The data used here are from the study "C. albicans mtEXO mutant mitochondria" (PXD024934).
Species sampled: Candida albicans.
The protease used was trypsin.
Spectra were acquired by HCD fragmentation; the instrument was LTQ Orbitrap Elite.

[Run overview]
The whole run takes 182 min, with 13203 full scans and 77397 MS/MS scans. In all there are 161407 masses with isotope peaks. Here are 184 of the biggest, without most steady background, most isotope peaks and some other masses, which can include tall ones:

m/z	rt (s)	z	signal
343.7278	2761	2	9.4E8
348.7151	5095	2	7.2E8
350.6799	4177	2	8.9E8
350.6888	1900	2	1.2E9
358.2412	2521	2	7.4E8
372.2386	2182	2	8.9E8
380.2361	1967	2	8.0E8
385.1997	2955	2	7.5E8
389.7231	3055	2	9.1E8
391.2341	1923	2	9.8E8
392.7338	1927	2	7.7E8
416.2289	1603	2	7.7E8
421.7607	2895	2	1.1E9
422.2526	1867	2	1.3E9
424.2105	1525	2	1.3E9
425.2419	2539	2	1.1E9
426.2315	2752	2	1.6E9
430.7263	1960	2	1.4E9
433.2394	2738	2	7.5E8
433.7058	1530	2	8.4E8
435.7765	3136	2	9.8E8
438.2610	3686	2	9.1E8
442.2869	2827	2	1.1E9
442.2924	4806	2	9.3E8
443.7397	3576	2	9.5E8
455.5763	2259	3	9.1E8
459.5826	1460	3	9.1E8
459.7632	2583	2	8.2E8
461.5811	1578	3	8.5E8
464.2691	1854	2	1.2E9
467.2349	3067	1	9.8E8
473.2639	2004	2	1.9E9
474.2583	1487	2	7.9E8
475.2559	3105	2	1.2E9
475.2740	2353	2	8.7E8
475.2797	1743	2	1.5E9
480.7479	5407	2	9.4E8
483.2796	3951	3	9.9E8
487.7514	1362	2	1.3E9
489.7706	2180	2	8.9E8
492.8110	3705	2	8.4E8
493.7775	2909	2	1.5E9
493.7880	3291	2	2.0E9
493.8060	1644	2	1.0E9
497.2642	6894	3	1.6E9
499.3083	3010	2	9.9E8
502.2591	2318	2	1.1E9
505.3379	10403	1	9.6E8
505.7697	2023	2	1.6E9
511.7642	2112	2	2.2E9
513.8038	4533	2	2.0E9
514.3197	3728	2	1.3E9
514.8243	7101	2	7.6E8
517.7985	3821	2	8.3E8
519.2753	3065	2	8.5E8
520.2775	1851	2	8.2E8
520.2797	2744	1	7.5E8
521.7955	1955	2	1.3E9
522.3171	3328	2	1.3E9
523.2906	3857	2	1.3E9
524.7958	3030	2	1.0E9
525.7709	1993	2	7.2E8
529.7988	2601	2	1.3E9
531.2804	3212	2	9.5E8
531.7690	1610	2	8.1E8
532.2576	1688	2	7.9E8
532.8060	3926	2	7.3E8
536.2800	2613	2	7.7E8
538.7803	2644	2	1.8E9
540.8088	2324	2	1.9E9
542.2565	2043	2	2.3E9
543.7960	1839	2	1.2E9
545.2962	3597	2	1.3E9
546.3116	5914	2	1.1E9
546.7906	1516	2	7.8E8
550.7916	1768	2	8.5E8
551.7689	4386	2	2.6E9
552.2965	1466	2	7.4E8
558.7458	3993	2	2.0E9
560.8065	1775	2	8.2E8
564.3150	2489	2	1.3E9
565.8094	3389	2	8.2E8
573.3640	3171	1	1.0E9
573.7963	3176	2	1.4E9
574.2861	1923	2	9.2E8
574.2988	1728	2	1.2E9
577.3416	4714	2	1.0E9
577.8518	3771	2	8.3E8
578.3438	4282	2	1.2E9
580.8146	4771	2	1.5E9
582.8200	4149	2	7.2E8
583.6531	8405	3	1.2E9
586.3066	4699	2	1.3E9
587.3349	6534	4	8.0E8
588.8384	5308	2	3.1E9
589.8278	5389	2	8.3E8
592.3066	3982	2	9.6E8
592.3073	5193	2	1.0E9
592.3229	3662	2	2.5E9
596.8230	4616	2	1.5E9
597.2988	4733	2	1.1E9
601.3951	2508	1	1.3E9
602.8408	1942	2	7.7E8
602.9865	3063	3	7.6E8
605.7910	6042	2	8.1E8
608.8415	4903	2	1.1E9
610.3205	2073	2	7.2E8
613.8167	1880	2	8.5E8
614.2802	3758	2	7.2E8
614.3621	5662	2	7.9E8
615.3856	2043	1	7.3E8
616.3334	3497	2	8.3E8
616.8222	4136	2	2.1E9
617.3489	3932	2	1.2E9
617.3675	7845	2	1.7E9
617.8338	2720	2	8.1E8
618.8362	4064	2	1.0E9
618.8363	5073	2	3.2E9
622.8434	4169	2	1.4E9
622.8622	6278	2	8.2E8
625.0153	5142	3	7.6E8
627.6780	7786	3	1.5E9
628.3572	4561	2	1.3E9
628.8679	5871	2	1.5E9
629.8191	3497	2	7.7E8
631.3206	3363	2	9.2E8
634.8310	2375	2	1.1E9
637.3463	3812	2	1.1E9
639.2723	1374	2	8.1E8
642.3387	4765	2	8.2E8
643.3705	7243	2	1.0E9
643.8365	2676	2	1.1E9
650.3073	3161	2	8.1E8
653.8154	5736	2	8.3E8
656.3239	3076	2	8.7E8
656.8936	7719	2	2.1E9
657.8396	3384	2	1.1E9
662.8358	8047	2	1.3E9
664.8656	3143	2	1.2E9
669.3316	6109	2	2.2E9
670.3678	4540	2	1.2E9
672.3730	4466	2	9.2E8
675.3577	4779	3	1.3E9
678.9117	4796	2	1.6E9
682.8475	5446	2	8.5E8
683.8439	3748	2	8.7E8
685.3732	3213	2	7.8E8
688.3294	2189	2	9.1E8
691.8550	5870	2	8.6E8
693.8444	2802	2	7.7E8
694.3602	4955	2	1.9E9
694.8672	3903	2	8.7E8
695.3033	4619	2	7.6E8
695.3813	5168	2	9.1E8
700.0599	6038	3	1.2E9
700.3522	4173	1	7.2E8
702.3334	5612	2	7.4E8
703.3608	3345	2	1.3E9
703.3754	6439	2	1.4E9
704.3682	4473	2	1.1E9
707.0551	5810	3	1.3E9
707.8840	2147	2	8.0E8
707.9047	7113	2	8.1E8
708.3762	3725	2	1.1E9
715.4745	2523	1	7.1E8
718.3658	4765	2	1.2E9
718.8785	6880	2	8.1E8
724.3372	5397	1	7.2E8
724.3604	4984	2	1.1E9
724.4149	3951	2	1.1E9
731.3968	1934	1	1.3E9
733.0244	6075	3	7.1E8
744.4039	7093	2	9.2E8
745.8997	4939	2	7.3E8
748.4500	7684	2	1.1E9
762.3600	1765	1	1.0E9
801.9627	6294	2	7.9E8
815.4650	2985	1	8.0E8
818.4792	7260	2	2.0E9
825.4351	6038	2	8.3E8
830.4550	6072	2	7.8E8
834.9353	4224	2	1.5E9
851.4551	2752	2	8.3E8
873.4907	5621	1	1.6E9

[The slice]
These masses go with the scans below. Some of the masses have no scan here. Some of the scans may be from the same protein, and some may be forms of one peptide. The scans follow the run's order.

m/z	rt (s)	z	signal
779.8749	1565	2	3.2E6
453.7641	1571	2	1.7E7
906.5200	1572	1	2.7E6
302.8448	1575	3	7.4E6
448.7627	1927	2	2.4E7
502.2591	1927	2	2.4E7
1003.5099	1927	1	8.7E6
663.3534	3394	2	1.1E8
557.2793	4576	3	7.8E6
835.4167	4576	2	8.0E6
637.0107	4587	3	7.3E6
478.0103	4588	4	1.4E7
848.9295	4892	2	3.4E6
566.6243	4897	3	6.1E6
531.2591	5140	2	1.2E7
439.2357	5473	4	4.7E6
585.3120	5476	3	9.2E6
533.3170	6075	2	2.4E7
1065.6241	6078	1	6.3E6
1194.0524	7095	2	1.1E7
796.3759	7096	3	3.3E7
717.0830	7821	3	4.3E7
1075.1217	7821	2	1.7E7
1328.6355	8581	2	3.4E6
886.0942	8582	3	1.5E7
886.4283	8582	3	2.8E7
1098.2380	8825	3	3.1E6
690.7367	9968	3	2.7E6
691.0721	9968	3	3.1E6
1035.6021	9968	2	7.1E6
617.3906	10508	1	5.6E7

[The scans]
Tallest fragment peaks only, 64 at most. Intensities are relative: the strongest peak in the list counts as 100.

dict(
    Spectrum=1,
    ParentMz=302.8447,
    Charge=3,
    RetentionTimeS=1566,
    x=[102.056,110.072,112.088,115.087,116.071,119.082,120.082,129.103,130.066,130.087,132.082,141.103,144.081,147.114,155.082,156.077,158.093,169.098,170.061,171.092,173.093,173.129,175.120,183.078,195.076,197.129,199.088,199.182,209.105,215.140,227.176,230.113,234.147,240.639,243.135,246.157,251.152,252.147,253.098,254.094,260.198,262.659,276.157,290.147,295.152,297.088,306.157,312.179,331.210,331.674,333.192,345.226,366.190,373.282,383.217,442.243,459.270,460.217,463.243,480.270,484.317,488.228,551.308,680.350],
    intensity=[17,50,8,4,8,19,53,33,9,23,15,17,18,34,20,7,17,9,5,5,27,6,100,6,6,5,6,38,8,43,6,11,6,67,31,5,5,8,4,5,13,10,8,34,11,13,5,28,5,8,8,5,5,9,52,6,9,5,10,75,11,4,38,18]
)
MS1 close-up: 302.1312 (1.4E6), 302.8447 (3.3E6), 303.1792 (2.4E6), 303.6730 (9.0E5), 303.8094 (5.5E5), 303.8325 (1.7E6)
Leading candidate: LLEAPAHR, confident, 99%
Peak identities: 102.056 (Imm-E) | 110.072 (Imm-H) | 112.088 (Imm-R-17) | 141.103 (AP-28 internal) | 158.093 (y1-17) | 169.098 (AP internal) | 175.120 (y1) | 199.182 (a2) | 209.105 (AH internal) | 215.140 (LE-28 internal) | 227.176 (b2) | 240.639 (y4^2) | 243.135 (LE internal) | 276.157 (y5^2) | 295.152 (y2-17) | 306.157 (PAH internal) | 312.179 (y2) | 331.674 (y6-18^2) | 366.190 (y3-17) | 383.217 (y3) | 463.243 (y4-17) | 480.270 (y4) | 551.308 (y5) | 680.350 (y6)

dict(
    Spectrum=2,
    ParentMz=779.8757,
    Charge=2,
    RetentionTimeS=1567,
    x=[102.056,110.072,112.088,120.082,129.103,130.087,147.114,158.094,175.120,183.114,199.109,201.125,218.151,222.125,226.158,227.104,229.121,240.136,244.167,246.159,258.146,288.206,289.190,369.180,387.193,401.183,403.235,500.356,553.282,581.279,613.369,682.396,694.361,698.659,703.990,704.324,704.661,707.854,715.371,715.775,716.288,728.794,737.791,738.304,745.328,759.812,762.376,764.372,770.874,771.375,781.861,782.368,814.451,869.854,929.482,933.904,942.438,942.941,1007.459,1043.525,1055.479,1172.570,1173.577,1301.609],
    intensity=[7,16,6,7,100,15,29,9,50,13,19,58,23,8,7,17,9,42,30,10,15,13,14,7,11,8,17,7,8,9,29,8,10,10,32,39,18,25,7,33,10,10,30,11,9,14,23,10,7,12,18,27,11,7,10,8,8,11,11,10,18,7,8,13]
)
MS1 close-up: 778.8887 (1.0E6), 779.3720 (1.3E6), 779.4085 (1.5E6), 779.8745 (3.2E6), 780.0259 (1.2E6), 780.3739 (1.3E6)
Leading candidate: EKEENDNSPLNAAK, confident, 99%
Peak identities: 102.056 (a1) | 129.103 (y1-18) | 130.087 (y1-17) | 147.114 (y1) | 201.125 (y2-17) | 218.151 (y2) | 240.136 (b2-18) | 258.146 (b2) | 289.190 (y3) | 369.180 (b3-18) | 387.193 (b3) | 403.235 (y4) | 613.369 (y6) | 682.396 (y7-18) | 770.874 (prec-18^2) | 771.375 (prec-17^2) | 814.451 (y8) | 929.482 (y9) | 1043.525 (y10) | 1172.570 (y11) | 1173.577 (y11 M+1) | 1301.609 (y12)

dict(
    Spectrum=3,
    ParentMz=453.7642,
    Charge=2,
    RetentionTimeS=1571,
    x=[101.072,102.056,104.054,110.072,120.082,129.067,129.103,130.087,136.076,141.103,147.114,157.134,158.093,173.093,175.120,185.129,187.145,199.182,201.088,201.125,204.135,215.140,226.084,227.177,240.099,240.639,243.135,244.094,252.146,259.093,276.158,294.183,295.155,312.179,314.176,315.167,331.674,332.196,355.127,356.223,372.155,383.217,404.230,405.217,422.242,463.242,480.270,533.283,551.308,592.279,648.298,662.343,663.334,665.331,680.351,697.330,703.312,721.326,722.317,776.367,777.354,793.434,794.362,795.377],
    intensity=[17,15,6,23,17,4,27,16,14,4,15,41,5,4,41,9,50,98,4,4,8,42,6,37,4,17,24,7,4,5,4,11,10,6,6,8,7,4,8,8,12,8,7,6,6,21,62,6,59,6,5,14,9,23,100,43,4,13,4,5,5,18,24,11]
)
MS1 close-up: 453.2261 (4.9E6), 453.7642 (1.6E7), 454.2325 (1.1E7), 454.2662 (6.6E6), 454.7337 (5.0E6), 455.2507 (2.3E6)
The same neutral mass as scan 1, in a different charge state and at about the same time. Recurring here: that scan's y1, y2, y3, y4, y4^2, y5, y5^2 and y6.
Leading candidate: LLEAPAHR, confident, 99%
Peak identities: 102.056 (Imm-E) | 110.072 (Imm-H) | 158.093 (y1-17) | 173.093 (EA-28 internal) | 175.120 (y1) | 199.182 (a2) | 201.088 (EA internal) | 215.140 (LE-28 internal) | 227.177 (b2) | 240.639 (y4^2) | 243.135 (LE internal) | 276.158 (y5^2) | 295.155 (y2-17) | 312.179 (y2) | 314.176 (LEA internal) | 331.674 (y6-18^2) | 356.223 (b3) | 383.217 (y3) | 463.242 (y4-17) | 480.270 (y4) | 551.308 (y5) | 662.343 (y6-18) | 680.351 (y6) | 793.434 (y7)

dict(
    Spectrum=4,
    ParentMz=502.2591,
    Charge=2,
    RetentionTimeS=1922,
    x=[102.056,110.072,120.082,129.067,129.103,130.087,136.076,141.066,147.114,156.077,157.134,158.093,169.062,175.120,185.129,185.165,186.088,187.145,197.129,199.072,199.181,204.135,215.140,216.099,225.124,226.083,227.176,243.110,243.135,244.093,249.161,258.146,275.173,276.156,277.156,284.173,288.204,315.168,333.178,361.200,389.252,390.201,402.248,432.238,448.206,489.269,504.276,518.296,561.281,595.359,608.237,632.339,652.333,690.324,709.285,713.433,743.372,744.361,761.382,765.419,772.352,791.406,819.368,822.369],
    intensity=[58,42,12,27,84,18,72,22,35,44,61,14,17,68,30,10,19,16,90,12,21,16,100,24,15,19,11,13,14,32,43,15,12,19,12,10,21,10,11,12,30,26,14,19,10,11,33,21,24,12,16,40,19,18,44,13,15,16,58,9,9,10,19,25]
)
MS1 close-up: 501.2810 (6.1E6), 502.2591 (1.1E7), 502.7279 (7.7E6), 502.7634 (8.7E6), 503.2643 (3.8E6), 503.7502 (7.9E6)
Leading candidate: EIENETLR, confident, 99%
Peak identities: 102.056 (a1) | 158.093 (y1-17) | 175.120 (y1) | 215.140 (a2) | 225.124 (b2-18) | 243.135 (b2) | 288.204 (y2) | 389.252 (y3) | 518.296 (y4) | 632.339 (y5) | 743.372 (y6-18) | 744.361 (y6-17) | 761.382 (y6)

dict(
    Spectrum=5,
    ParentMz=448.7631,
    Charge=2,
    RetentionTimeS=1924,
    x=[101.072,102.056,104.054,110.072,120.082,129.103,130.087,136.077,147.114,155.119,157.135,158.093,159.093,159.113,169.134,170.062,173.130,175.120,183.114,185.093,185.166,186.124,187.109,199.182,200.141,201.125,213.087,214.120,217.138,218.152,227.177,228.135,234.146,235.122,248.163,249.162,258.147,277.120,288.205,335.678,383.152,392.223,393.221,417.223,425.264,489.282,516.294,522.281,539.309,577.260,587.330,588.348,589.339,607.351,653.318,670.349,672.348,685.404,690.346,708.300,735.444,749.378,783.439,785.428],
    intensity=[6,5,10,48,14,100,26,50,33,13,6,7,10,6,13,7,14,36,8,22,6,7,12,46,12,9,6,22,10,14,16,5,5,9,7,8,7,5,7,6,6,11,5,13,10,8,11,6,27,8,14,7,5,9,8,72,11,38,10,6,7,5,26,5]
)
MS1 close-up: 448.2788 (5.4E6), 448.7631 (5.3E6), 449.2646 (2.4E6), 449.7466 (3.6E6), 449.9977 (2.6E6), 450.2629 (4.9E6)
Leading candidate: ILMNHIR, confident, 99%
Peak identities: 104.054 (Imm-M) | 110.072 (Imm-H) | 158.093 (y1-17) | 175.120 (y1) | 199.182 (a2) | 227.177 (b2) | 288.205 (y2) | 335.678 (y5^2) | 383.152 (MNH internal) | 392.223 (y6^2) | 425.264 (y3) | 522.281 (y4-17) | 539.309 (y4) | 653.318 (y5-17) | 670.349 (y5) | 783.439 (y6)

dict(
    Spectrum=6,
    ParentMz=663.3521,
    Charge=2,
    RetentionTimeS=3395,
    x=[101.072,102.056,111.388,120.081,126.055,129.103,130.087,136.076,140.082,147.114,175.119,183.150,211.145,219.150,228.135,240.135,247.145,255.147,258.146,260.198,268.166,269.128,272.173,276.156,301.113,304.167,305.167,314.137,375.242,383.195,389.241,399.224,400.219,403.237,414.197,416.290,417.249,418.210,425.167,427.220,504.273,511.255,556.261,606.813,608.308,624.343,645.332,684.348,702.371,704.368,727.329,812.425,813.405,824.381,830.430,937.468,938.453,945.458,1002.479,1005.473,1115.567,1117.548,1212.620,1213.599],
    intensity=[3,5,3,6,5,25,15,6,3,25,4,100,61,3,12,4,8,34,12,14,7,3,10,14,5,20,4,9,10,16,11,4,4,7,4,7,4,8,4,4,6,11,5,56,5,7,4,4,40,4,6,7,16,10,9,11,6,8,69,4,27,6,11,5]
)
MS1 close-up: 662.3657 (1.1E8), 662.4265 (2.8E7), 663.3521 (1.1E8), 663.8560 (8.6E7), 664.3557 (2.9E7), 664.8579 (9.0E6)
Leading candidate: IPIGDQPTDIEK, confident, 99%
Peak identities: 101.072 (Imm-Q) | 102.056 (Imm-E) | 129.103 (y1-18) | 130.087 (y1-17) | 147.114 (y1) | 183.150 (a2) | 211.145 (b2) | 258.146 (y2-18) | 268.166 (PIG internal) | 276.156 (y2) | 301.113 (GDQ internal) | 314.137 (PTD internal) | 383.195 (PIGD internal) | 389.241 (y3) | 427.220 (PTDI internal) | 504.273 (y4) | 511.255 (PIGDQ internal) | 556.261 (PTDIE internal) | 606.813 (y11^2) | 608.308 (PIGDQP internal) | 624.343 (b6) | 702.371 (y6) | 704.368 (b7-17) | 812.425 (y7-18) | 813.405 (y7-17) | 830.430 (y7) | 937.468 (b9) | 945.458 (y8) | 1002.479 (y9) | 1115.567 (y10) | 1212.620 (y11)

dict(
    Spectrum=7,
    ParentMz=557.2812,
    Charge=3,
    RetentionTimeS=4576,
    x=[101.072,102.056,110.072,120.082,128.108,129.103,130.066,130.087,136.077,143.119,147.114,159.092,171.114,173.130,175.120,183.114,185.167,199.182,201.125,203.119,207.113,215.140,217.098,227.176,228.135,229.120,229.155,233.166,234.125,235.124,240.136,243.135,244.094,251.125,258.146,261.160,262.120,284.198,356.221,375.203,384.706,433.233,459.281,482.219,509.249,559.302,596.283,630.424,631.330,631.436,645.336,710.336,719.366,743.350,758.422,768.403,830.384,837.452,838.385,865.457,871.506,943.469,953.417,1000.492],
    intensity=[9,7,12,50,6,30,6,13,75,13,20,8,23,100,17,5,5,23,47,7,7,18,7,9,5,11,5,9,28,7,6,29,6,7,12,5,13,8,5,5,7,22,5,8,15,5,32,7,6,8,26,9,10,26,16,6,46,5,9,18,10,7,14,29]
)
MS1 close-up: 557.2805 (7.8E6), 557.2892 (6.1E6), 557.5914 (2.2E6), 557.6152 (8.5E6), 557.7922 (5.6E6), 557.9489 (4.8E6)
Leading candidate: SLNFLDDPHENLQK, probable, 90%
Peak identities: 101.072 (Imm-Q) | 102.056 (Imm-E) | 110.072 (Imm-H) | 120.082 (Imm-F) | 129.103 (y1-18) | 130.087 (y1-17) | 147.114 (y1) | 173.130 (a2) | 183.114 (b2-18) | 201.125 (b2) | 258.146 (y2-17) | 375.203 (LNF internal) | 384.706 (y6^2) | 433.233 (y7^2) | 596.283 (y10-17^2) | 768.403 (y6) | 865.457 (y7)
Further peaks fit a co-eluting peptide: IGLSFSGGGYR, charge 2, m/z 557.29; its peaks: 171.114 (b2) | 175.120 (y1) | 284.198 (b3) | 509.249 (y5) | 743.350 (y7) | 830.384 (y8) | 943.469 (y9) | 1000.492 (y10)

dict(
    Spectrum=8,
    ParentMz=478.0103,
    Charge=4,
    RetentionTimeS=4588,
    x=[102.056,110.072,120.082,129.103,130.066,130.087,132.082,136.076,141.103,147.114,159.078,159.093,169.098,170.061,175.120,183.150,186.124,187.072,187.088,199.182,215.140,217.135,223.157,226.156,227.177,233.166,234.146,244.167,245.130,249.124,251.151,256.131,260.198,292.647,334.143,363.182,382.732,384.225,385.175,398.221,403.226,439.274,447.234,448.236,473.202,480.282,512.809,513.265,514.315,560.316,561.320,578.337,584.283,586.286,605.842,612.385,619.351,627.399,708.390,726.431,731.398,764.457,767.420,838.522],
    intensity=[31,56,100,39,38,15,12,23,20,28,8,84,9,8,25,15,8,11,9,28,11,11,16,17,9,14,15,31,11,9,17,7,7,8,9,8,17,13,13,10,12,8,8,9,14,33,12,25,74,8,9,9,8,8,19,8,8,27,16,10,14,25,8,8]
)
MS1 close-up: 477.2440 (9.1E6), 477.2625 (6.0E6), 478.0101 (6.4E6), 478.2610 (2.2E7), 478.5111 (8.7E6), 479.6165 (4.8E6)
Leading candidate: KPSAEWGEFLHIPNKR, confident, 99%
Peak identities: 102.056 (Imm-E) | 110.072 (Imm-H) | 120.082 (Imm-F) | 159.078 (SA internal) | 159.093 (Imm-W) | 175.120 (y1) | 187.072 (GE internal) | 223.157 (LH-28 internal) | 226.156 (b2) | 251.151 (LH internal) | 256.131 (PSA internal) | 334.143 (GEF internal) | 382.732 (y6^2) | 384.225 (b4) | 385.175 (PSAE internal) | 398.221 (FLH internal) | 439.274 (y7^2) | 512.809 (y8^2) | 513.265 (b5) | 514.315 (y4) | 605.842 (y10^2) | 627.399 (y5) | 764.457 (y6)

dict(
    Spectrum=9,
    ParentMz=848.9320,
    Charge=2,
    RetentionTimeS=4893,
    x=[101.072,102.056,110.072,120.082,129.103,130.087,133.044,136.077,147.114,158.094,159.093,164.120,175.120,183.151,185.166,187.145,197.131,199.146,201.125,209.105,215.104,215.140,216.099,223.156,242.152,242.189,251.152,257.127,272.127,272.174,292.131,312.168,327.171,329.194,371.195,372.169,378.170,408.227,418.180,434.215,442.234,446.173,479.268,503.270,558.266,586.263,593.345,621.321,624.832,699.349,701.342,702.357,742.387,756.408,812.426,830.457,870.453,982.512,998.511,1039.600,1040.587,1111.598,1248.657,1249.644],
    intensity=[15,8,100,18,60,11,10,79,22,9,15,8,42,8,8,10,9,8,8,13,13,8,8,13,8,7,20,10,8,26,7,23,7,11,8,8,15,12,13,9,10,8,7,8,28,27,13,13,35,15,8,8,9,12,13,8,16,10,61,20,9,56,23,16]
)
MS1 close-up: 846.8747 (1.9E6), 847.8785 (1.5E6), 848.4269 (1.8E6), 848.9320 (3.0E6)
Leading candidate: VDYAHLQNYGVYVR, confident, 99%
Peak identities: 101.072 (Imm-Q) | 110.072 (Imm-H) | 136.077 (Imm-Y) | 158.094 (y1-17) | 175.120 (y1) | 209.105 (AH internal) | 215.104 (b2) | 223.156 (HL-28 internal) | 242.152 (LQ internal) | 251.152 (HL internal) | 372.169 (YAH internal) | 378.170 (b3) | 586.263 (b5) | 593.345 (y5) | 624.832 (y10^2) | 699.349 (b6) | 756.408 (y6) | 870.453 (y7) | 998.511 (y8) | 1111.598 (y9) | 1248.657 (y10)

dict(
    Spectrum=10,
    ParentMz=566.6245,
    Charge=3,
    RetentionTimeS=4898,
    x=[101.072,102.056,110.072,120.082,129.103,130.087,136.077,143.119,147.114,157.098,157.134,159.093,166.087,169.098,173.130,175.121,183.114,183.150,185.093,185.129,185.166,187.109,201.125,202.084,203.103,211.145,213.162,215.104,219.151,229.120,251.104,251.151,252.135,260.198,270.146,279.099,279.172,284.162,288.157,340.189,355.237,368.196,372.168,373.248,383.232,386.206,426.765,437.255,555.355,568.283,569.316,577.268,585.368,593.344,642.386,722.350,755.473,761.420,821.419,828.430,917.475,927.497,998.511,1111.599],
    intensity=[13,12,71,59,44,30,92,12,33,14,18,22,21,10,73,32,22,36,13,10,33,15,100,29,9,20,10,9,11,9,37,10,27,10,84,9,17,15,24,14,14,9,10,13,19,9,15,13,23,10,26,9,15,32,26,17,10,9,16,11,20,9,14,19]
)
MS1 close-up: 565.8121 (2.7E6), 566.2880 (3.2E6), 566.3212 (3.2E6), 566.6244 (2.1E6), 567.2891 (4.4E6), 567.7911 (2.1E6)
Leading candidate: VDYAHLQNYGVYVR with an M+1 precursor, likely, 75%
Peak identities: 101.072 (Imm-Q) | 110.072 (Imm-H) | 136.077 (Imm-Y) | 175.121 (y1) | 187.109 (a2) | 215.104 (b2) | 437.255 (y3) | 593.344 (y5) | 998.511 (y8) | 1111.599 (y9)

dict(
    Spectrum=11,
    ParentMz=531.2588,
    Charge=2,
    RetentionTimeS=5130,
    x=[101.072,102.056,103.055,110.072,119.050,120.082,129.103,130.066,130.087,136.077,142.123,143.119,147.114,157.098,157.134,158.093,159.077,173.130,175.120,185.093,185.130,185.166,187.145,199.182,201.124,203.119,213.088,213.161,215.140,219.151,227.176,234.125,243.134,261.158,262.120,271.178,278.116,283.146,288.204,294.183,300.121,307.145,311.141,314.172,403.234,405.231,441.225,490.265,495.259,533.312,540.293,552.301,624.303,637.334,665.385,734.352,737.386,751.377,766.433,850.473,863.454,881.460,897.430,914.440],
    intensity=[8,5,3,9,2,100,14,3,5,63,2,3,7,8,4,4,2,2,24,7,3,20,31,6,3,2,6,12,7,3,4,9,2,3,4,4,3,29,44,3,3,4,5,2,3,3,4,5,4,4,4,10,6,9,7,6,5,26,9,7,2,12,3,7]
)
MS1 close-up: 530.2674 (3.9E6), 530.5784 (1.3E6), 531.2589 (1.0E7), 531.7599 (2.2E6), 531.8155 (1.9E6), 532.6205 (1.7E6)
Leading candidate: FYNFSDIR, confident, 99%
Peak identities: 120.082 (Imm-F) | 136.077 (Imm-Y) | 158.093 (y1-17) | 175.120 (y1) | 234.125 (NF-28 internal) | 262.120 (NF internal) | 271.178 (y2-17) | 278.116 (YN internal) | 283.146 (a2) | 288.204 (y2) | 311.141 (b2) | 403.234 (y3) | 490.265 (y4) | 637.334 (y5) | 734.352 (y6-17) | 751.377 (y6) | 914.440 (y7)

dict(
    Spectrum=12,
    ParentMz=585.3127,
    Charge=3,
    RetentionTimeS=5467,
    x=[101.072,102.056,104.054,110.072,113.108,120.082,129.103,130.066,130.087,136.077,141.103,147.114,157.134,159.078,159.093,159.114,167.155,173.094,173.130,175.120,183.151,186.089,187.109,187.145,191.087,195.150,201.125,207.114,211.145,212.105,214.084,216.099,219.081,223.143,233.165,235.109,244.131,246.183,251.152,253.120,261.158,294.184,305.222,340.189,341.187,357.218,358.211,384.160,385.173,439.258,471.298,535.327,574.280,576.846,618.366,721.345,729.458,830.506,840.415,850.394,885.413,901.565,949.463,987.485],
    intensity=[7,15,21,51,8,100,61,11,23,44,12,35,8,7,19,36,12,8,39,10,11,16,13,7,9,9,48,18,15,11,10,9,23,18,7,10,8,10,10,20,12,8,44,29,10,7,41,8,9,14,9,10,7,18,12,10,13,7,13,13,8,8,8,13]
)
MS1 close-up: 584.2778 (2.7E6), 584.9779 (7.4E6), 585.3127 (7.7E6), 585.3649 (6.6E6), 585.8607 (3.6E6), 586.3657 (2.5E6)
Leading candidate: KPSAEWGEFLHIPNK with an M+1 precursor, likely, 70%; or DGDIVHYLVDVGIPNK, unlikely, 10%
Peak identities, taking the likeliest candidate: 102.056 (Imm-E) | 110.072 (Imm-H) | 120.082 (Imm-F) | 129.103 (y1-18) | 130.087 (y1-17) | 147.114 (y1) | 159.093 (Imm-W) | 244.131 (y2-17) | 261.158 (y2) | 341.187 (y3-17) | 358.211 (y3) | 385.173 (PSAE internal) | 471.298 (y4) | 885.413 (b8)

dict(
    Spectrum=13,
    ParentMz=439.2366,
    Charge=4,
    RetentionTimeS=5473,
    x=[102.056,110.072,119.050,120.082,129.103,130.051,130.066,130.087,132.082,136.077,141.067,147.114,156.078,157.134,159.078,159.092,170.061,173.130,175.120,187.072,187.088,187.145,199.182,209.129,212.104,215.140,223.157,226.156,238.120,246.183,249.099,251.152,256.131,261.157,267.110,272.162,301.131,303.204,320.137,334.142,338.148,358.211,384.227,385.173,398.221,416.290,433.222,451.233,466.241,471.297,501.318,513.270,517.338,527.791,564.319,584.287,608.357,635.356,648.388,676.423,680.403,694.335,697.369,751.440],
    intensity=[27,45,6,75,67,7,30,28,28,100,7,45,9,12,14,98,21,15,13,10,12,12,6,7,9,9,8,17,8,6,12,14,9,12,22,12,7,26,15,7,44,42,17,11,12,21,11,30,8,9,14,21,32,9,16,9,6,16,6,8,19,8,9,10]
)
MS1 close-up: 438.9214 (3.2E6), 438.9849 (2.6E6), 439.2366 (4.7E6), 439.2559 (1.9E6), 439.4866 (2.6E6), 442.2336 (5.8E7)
Leading candidate: KPSAEWGEFLHIPNK with an M+1 precursor, confident, 99%
Peak identities: 102.056 (Imm-E) | 110.072 (Imm-H) | 120.082 (Imm-F) | 129.103 (y1-18) | 130.087 (y1-17) | 147.114 (y1) | 159.092 (Imm-W) | 209.129 (b2-17) | 226.156 (b2) | 238.120 (PSA-18 internal) | 256.131 (PSA internal) | 261.157 (y2) | 334.142 (GEF internal) | 358.211 (y3) | 384.227 (b4) | 385.173 (PSAE internal) | 398.221 (FLH internal) | 471.297 (y4) | 513.270 (b5) | 527.791 (y9^2) | 608.357 (y5)

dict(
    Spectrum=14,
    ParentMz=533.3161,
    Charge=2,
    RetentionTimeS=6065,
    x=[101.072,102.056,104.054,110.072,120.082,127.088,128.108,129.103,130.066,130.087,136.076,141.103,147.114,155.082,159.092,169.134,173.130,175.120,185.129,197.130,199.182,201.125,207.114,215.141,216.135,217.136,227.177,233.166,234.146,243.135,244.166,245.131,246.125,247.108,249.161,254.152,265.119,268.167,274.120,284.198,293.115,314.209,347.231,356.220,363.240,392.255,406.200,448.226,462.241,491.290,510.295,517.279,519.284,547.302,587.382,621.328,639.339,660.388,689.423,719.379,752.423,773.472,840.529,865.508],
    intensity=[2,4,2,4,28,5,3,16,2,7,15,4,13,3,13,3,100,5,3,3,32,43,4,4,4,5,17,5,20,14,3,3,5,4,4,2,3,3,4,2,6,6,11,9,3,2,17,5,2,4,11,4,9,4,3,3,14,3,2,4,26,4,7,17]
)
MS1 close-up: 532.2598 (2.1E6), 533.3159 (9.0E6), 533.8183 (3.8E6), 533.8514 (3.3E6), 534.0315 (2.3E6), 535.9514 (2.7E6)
Leading candidate: SLILEYISK, confident, 99%
Peak identities: 102.056 (Imm-E) | 129.103 (y1-18) | 130.087 (y1-17) | 136.076 (Imm-Y) | 147.114 (y1) | 173.130 (a2) | 199.182 (LI-28 internal) | 201.125 (b2) | 215.141 (LE-28 internal) | 216.135 (y2-18) | 227.177 (LI internal) | 234.146 (y2) | 243.135 (LE internal) | 265.119 (EY-28 internal) | 293.115 (EY internal) | 314.209 (b3) | 347.231 (y3) | 356.220 (ILE internal) | 406.200 (LEY internal) | 510.295 (y4) | 519.284 (ILEY internal) | 621.328 (y5-18) | 639.339 (y5) | 752.423 (y6) | 865.508 (y7)

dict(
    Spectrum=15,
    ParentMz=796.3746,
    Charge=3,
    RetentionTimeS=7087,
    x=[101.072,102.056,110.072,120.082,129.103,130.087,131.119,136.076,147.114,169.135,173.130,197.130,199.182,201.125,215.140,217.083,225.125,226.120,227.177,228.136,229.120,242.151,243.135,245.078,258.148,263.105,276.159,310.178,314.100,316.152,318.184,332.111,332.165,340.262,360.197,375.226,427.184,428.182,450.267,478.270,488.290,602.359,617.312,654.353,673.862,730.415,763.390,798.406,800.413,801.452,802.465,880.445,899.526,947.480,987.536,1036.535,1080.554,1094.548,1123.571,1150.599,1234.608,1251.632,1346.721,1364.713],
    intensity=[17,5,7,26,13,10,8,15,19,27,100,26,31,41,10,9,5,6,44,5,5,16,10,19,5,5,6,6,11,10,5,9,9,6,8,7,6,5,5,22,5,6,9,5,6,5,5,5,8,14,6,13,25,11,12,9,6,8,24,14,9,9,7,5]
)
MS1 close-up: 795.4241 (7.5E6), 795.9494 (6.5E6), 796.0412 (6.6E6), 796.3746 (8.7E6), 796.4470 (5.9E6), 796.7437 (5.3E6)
Leading candidate: SLDESLFDEQQFFANHPAYK with an M+1 precursor, probable, 85%
Peak identities: 101.072 (Imm-Q) | 102.056 (Imm-E) | 110.072 (Imm-H) | 120.082 (Imm-F) | 129.103 (y1-18) | 130.087 (y1-17) | 136.076 (Imm-Y) | 147.114 (y1) | 173.130 (a2) | 201.125 (b2) | 310.178 (y2) | 314.100 (DES-18 internal) | 316.152 (b3) | 332.111 (DES internal) | 332.165 (PAY internal) | 427.184 (b4-18) | 478.270 (y4) | 800.413 (y7) | 947.480 (y8) | 1094.548 (y9)

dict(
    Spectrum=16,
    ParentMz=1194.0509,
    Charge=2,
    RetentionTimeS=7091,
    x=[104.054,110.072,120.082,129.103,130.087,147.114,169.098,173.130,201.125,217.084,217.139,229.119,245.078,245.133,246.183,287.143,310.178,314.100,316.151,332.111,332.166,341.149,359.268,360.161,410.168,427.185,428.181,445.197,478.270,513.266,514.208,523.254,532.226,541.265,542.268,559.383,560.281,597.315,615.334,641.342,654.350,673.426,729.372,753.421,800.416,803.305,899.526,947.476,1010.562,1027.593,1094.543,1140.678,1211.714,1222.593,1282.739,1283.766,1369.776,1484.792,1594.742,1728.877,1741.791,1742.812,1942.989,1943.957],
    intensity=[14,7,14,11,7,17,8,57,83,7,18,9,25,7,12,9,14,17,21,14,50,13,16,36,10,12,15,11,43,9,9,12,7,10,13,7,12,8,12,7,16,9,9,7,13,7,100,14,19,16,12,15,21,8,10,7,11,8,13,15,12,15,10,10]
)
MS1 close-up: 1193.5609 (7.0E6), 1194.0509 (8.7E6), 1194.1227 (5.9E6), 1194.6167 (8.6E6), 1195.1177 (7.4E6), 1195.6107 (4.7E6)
Leading candidate: SLDESLFDEQQFFANHPAYK with an M+1 precursor, likely, 80%; or SLDESLFDEQ[+0.9840]QFFANHPAYK, unlikely, 10%
Peak identities, taking the likeliest candidate: 110.072 (Imm-H) | 120.082 (Imm-F) | 129.103 (y1-18) | 130.087 (y1-17) | 147.114 (y1) | 173.130 (a2) | 201.125 (b2) | 310.178 (y2) | 314.100 (DES-18 internal) | 316.151 (b3) | 332.111 (DES internal) | 427.185 (b4-18) | 445.197 (b4) | 478.270 (y4) | 514.208 (b5-18) | 532.226 (b5) | 615.334 (y5) | 729.372 (y6) | 800.416 (y7) | 947.476 (y8) | 1094.543 (y9) | 1222.593 (y10) | 1594.742 (y13) | 1741.791 (y14)

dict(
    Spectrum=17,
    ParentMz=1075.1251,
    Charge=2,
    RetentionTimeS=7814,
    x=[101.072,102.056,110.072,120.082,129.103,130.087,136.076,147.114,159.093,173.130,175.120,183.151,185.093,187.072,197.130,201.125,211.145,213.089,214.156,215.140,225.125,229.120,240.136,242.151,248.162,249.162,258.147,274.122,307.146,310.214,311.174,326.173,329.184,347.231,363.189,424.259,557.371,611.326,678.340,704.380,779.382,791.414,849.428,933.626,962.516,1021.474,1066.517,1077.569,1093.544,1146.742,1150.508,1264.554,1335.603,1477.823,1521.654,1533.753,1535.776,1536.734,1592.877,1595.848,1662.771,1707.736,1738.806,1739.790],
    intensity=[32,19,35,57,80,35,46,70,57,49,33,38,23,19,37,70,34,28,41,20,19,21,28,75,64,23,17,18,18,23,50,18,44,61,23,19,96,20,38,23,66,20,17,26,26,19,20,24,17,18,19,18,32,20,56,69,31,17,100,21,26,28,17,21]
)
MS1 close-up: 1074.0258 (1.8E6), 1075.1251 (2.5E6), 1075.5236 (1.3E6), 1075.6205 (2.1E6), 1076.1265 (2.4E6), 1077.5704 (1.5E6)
Leading candidate: RPLVLQLINVSEDDPIVTK, probable, 90%
Peak identities: 101.072 (Imm-Q) | 102.056 (Imm-E) | 129.103 (y1-18) | 130.087 (y1-17) | 147.114 (y1) | 248.162 (y2) | 310.214 (PLV internal) | 326.173 (DPI internal) | 347.231 (y3) | 557.371 (y5) | 933.626 (b8) | 1146.742 (b10) | 1592.877 (b14)
Further peaks fit a co-eluting peptide: QLSLWGEANEDDISDITDK, charge 2, m/z 1075.01; its peaks: 242.151 (b2) | 329.184 (b3) | 363.189 (y3) | 1021.474 (y9) | 1335.603 (y12) | 1707.736 (y15)

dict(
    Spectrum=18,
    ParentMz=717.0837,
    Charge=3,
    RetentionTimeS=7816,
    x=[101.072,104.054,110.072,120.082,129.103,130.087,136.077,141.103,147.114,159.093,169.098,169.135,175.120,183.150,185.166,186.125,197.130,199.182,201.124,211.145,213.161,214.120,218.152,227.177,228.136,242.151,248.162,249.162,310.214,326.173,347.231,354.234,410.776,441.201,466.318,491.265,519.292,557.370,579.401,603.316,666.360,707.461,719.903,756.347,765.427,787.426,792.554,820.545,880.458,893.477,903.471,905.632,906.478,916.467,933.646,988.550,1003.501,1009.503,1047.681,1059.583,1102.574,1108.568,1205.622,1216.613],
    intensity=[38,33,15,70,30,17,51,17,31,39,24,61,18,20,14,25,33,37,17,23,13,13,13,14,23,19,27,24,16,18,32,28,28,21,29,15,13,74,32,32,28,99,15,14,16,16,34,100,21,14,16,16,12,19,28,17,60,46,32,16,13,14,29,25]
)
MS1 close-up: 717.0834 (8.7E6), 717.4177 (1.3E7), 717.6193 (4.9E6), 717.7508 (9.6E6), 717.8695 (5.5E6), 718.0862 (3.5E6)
The same neutral mass as scan 17, in a different charge state and at about the same time. The peaks in common include that scan's y1, y2, y3 and y5.
Leading candidate: RPLVLQLINVSEDDPIVTK, confident, 99%
Peak identities: 101.072 (Imm-Q) | 129.103 (y1-18) | 130.087 (y1-17) | 147.114 (y1) | 175.120 (b3-18^2) | 248.162 (y2) | 310.214 (PLV internal) | 326.173 (DPI internal) | 347.231 (y3) | 354.234 (b6^2) | 410.776 (b7^2) | 441.201 (DDPI internal) | 466.318 (b4) | 557.370 (y5) | 579.401 (b5) | 707.461 (b6) | 787.426 (y7) | 792.554 (a7) | 820.545 (b7) | 916.467 (y8) | 988.550 (y18-17^2) | 1003.501 (y9) | 1047.681 (b9) | 1102.574 (y10) | 1216.613 (y11)

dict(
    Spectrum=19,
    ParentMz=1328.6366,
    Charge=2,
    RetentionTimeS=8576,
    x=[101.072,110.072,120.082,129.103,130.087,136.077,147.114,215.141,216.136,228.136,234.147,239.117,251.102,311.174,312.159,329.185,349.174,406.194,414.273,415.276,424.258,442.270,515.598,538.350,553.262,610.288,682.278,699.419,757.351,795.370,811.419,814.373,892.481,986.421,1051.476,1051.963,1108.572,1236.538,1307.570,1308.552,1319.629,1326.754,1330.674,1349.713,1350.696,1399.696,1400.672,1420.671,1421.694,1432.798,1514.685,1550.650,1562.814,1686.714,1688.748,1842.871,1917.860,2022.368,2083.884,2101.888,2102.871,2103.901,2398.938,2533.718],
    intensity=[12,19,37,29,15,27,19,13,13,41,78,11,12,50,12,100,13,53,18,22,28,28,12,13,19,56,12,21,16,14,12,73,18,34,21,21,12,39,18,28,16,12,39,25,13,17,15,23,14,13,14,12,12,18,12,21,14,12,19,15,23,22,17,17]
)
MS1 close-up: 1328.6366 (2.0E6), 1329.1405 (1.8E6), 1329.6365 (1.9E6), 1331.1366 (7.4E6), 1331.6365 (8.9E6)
Leading candidate: LNTLIGQTEHELASYGDGFGFGDSK, confident, 99%
Peak identities: 101.072 (Imm-Q) | 110.072 (Imm-H) | 120.082 (Imm-F) | 129.103 (y1-18) | 130.087 (y1-17) | 136.077 (Imm-Y) | 147.114 (y1) | 215.141 (TL internal) | 216.136 (y2-18) | 228.136 (b2) | 234.147 (y2) | 251.102 (SY internal) | 311.174 (b3-18) | 312.159 (b3-17) | 329.185 (b3) | 349.174 (y3) | 406.194 (y4) | 414.273 (a4) | 424.258 (b4-18) | 442.270 (b4) | 553.262 (y5) | 610.288 (y6) | 757.351 (y7) | 814.373 (y8) | 986.421 (y10) | 1051.476 (y20^2) | 1236.538 (y12) | 1307.570 (y13) | 1319.629 (prec-18^2) | 1349.713 (b12) | 1686.714 (y16) | 1842.871 (b17) | 2083.884 (y20-18) | 2101.888 (y20)

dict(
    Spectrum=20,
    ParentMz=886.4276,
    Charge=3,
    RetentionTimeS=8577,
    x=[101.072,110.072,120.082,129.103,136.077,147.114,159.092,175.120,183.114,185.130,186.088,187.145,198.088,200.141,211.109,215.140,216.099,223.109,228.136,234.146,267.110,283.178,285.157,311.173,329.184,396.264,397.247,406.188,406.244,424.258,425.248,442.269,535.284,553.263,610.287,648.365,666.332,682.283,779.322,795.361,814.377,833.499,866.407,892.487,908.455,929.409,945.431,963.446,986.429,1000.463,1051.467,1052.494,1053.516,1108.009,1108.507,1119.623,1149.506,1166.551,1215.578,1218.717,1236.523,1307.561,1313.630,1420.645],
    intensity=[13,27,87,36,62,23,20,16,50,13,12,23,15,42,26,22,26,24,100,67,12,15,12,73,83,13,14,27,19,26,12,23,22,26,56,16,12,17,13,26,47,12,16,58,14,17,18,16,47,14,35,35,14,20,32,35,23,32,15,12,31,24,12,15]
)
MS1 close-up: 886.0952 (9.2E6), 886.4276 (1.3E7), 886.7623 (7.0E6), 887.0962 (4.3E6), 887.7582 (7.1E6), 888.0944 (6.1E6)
Leading candidate: LNTLIGQTEHELASYGDGFGFGDSK with an M+1 precursor, confident, 99%
Peak identities: 101.072 (Imm-Q) | 110.072 (Imm-H) | 120.082 (Imm-F) | 129.103 (y1-18) | 136.077 (Imm-Y) | 147.114 (y1) | 185.130 (LA internal) | 186.088 (GQ internal) | 187.145 (TL-28 internal) | 198.088 (NT-18 internal) | 200.141 (a2) | 211.109 (b2-17) | 215.140 (TL internal) | 216.099 (NT internal) | 228.136 (b2) | 234.146 (y2) | 267.110 (EH internal) | 311.173 (b3-18) | 329.184 (b3) | 424.258 (b4-18) | 442.269 (b4) | 553.263 (y5) | 610.287 (y6) | 814.377 (y8) | 929.409 (y9) | 986.429 (y10) | 1051.467 (y20^2) | 1108.009 (y21^2) | 1108.507 (y21^2 M+1) | 1236.523 (y12) | 1307.561 (y13) | 1420.645 (y14)

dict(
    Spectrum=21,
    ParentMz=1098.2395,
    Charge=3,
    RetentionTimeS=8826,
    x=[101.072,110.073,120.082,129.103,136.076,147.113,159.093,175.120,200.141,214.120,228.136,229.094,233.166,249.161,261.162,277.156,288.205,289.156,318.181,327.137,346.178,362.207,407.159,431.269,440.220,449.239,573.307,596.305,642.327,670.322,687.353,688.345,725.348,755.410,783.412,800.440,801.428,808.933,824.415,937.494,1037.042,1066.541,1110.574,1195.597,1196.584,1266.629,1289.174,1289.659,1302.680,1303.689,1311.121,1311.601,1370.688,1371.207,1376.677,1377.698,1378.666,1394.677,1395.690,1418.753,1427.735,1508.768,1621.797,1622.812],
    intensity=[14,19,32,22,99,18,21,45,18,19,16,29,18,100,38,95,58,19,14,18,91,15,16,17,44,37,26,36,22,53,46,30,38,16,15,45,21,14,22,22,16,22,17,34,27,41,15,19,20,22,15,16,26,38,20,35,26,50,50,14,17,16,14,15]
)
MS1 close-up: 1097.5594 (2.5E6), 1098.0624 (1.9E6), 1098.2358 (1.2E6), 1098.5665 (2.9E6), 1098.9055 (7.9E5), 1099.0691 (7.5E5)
Leading candidate: IYYIYN[+0.9840]EIFGSQLASINPTHNLSIHDIR, likely, 75%; or IYYIYNEIFGSQLASINPTHNLSIHDIR with an M+1 precursor, unlikely, 10%
Peak identities, taking the likeliest candidate: 101.072 (Imm-Q) | 110.073 (Imm-H) | 120.082 (Imm-F) | 136.076 (Imm-Y) | 175.120 (y1) | 249.161 (a2) | 277.156 (b2) | 288.205 (y2) | 318.181 (y5-18^2) | 440.220 (b3) | 808.933 (y14^2) | 1037.042 (y19^2) | 1110.574 (y20^2) | 1289.174 (y23^2) | 1302.680 (y11) | 1303.689 (y11 M+1) | 1370.688 (y24^2) | 1508.768 (y26^2)

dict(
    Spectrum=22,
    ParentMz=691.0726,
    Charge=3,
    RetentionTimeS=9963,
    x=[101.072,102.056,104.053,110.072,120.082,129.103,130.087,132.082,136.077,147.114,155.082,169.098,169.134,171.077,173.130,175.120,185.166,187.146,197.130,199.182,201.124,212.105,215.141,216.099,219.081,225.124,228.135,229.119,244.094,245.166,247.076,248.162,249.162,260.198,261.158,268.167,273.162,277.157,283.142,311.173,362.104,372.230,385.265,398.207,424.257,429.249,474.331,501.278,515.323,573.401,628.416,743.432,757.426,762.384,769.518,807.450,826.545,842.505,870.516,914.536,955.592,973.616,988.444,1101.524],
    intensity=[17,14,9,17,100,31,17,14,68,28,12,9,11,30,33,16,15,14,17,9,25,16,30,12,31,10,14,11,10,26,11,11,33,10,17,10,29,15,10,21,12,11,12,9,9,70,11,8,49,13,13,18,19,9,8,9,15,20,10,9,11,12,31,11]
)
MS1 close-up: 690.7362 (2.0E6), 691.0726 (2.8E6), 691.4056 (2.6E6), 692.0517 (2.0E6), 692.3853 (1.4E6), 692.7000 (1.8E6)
Leading candidate: IYSPNVLNLTLVDLPGLTK with an M+1 precursor, probable, 90%
Peak identities: 129.103 (y1-18) | 130.087 (y1-17) | 136.077 (Imm-Y) | 147.114 (y1) | 201.124 (y4-17^2) | 248.162 (y2) | 249.162 (a2) | 268.167 (LPG internal) | 277.157 (b2) | 311.173 (PNV internal) | 398.207 (SPNV internal) | 424.257 (PNVL internal) | 515.323 (y5) | 743.432 (y7) | 842.505 (y8) | 955.592 (y9)

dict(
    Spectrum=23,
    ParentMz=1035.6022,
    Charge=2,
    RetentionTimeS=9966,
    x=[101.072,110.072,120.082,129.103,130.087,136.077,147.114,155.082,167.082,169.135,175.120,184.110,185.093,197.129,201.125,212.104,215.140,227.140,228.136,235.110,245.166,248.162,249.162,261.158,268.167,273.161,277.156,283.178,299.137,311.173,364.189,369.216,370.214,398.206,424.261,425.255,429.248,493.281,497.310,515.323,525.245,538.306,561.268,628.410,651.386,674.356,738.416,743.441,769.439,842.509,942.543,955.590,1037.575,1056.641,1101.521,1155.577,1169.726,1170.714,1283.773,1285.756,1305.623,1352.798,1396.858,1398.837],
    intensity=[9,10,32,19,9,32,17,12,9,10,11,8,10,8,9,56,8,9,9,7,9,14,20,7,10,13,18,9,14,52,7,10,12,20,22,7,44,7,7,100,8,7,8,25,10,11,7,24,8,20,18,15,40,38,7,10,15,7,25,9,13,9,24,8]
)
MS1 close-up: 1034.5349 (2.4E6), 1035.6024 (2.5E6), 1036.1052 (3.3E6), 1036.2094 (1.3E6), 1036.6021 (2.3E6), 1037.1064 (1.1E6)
Leading candidate: IYSPNVLNLTLVDLPGLTK, confident, 99%
Peak identities: 129.103 (y1-18) | 130.087 (y1-17) | 136.077 (Imm-Y) | 147.114 (y1) | 155.082 (PG internal) | 167.082 (SP-18 internal) | 184.110 (PN-28 internal) | 185.093 (SP internal) | 197.129 (LT-18 internal) | 212.104 (PN internal) | 215.140 (LT internal) | 228.136 (LN internal) | 248.162 (y2) | 249.162 (a2) | 268.167 (LPG internal) | 277.156 (b2) | 299.137 (SPN internal) | 311.173 (PNV internal) | 364.189 (b3) | 369.216 (PGLT internal) | 398.206 (SPNV internal) | 424.261 (PNVL internal) | 497.310 (y5-18) | 515.323 (y5) | 538.306 (PNVLN internal) | 628.410 (y6) | 651.386 (PNVLNL internal) | 674.356 (b6) | 743.441 (y7) | 769.439 (b7-18) | 842.509 (y8) | 955.590 (y9) | 1056.641 (y10) | 1169.726 (y11) | 1283.773 (y12) | 1396.858 (y13)

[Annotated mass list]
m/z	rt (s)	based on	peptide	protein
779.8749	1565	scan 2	EKEENDNSPLNAAK	MNN11
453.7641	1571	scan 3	LLEAPAHR	DNM1
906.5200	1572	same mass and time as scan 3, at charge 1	LLEAPAHR	DNM1
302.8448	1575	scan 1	LLEAPAHR	DNM1
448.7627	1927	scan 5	ILMNHIR	DNM1
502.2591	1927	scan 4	EIENETLR	DNM1
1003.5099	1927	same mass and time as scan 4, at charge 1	EIENETLR	DNM1
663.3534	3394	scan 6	IPIGDQPTDIEK	DNM1
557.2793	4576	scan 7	SLNFLDDPHENLQK	MNN11
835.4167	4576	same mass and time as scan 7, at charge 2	SLNFLDDPHENLQK	MNN11
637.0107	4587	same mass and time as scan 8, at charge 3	KPSAEWGEFLHIPNKR	DNM1
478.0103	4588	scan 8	KPSAEWGEFLHIPNKR	DNM1
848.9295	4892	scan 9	VDYAHLQNYGVYVR	MNN11
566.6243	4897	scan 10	VDYAHLQNYGVYVR with an M+1 precursor (uncertain)	MNN11, if the peptide is right
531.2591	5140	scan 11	FYNFSDIR	DNM1
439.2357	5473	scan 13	KPSAEWGEFLHIPNK with an M+1 precursor	DNM1
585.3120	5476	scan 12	KPSAEWGEFLHIPNK with an M+1 precursor (uncertain)	DNM1, if the peptide is right
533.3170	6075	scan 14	SLILEYISK	DNM1
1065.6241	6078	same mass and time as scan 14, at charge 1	SLILEYISK	DNM1
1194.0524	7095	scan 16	SLDESLFDEQQFFANHPAYK with an M+1 precursor (uncertain)	DNM1
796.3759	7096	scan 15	SLDESLFDEQQFFANHPAYK with an M+1 precursor	DNM1
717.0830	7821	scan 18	RPLVLQLINVSEDDPIVTK	DNM1
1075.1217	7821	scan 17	RPLVLQLINVSEDDPIVTK	DNM1
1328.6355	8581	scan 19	LNTLIGQTEHELASYGDGFGFGDSK	DNM1
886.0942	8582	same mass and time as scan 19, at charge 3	LNTLIGQTEHELASYGDGFGFGDSK	DNM1
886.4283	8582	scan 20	LNTLIGQTEHELASYGDGFGFGDSK with an M+1 precursor	DNM1
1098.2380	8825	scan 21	IYYIYN[+0.9840]EIFGSQLASINPTHNLSIHDIR (uncertain)	DNM1
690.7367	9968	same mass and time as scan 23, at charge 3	IYSPNVLNLTLVDLPGLTK	DNM1
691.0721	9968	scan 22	IYSPNVLNLTLVDLPGLTK with an M+1 precursor	DNM1
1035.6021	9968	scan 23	IYSPNVLNLTLVDLPGLTK	DNM1
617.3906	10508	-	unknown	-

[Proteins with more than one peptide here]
- Scans 1, 3, 4, 5, 6, 8, 11, 13, 14, 15, 16, 17, 18, 19, 20, 21, 22 and 23: 13 peptides of dynamin GTPase (DNM1, A0A1D8PKC9). These scans cover residues 63-81, 122-145, 147-154, 171-201, 205-213, 294-313, 331-337, 347-371, 412-439 and 469-476 of its 866 residues. Scan 12 may belong here too.
- Scans 2, 7 and 9: 3 peptides of Alpha-1,6-mannosyltransferase (MNN11, A0A1D8PCR3). These scans cover residues 130-143, 146-159 and 211-224 of its 444 residues. Scan 10 may belong here too.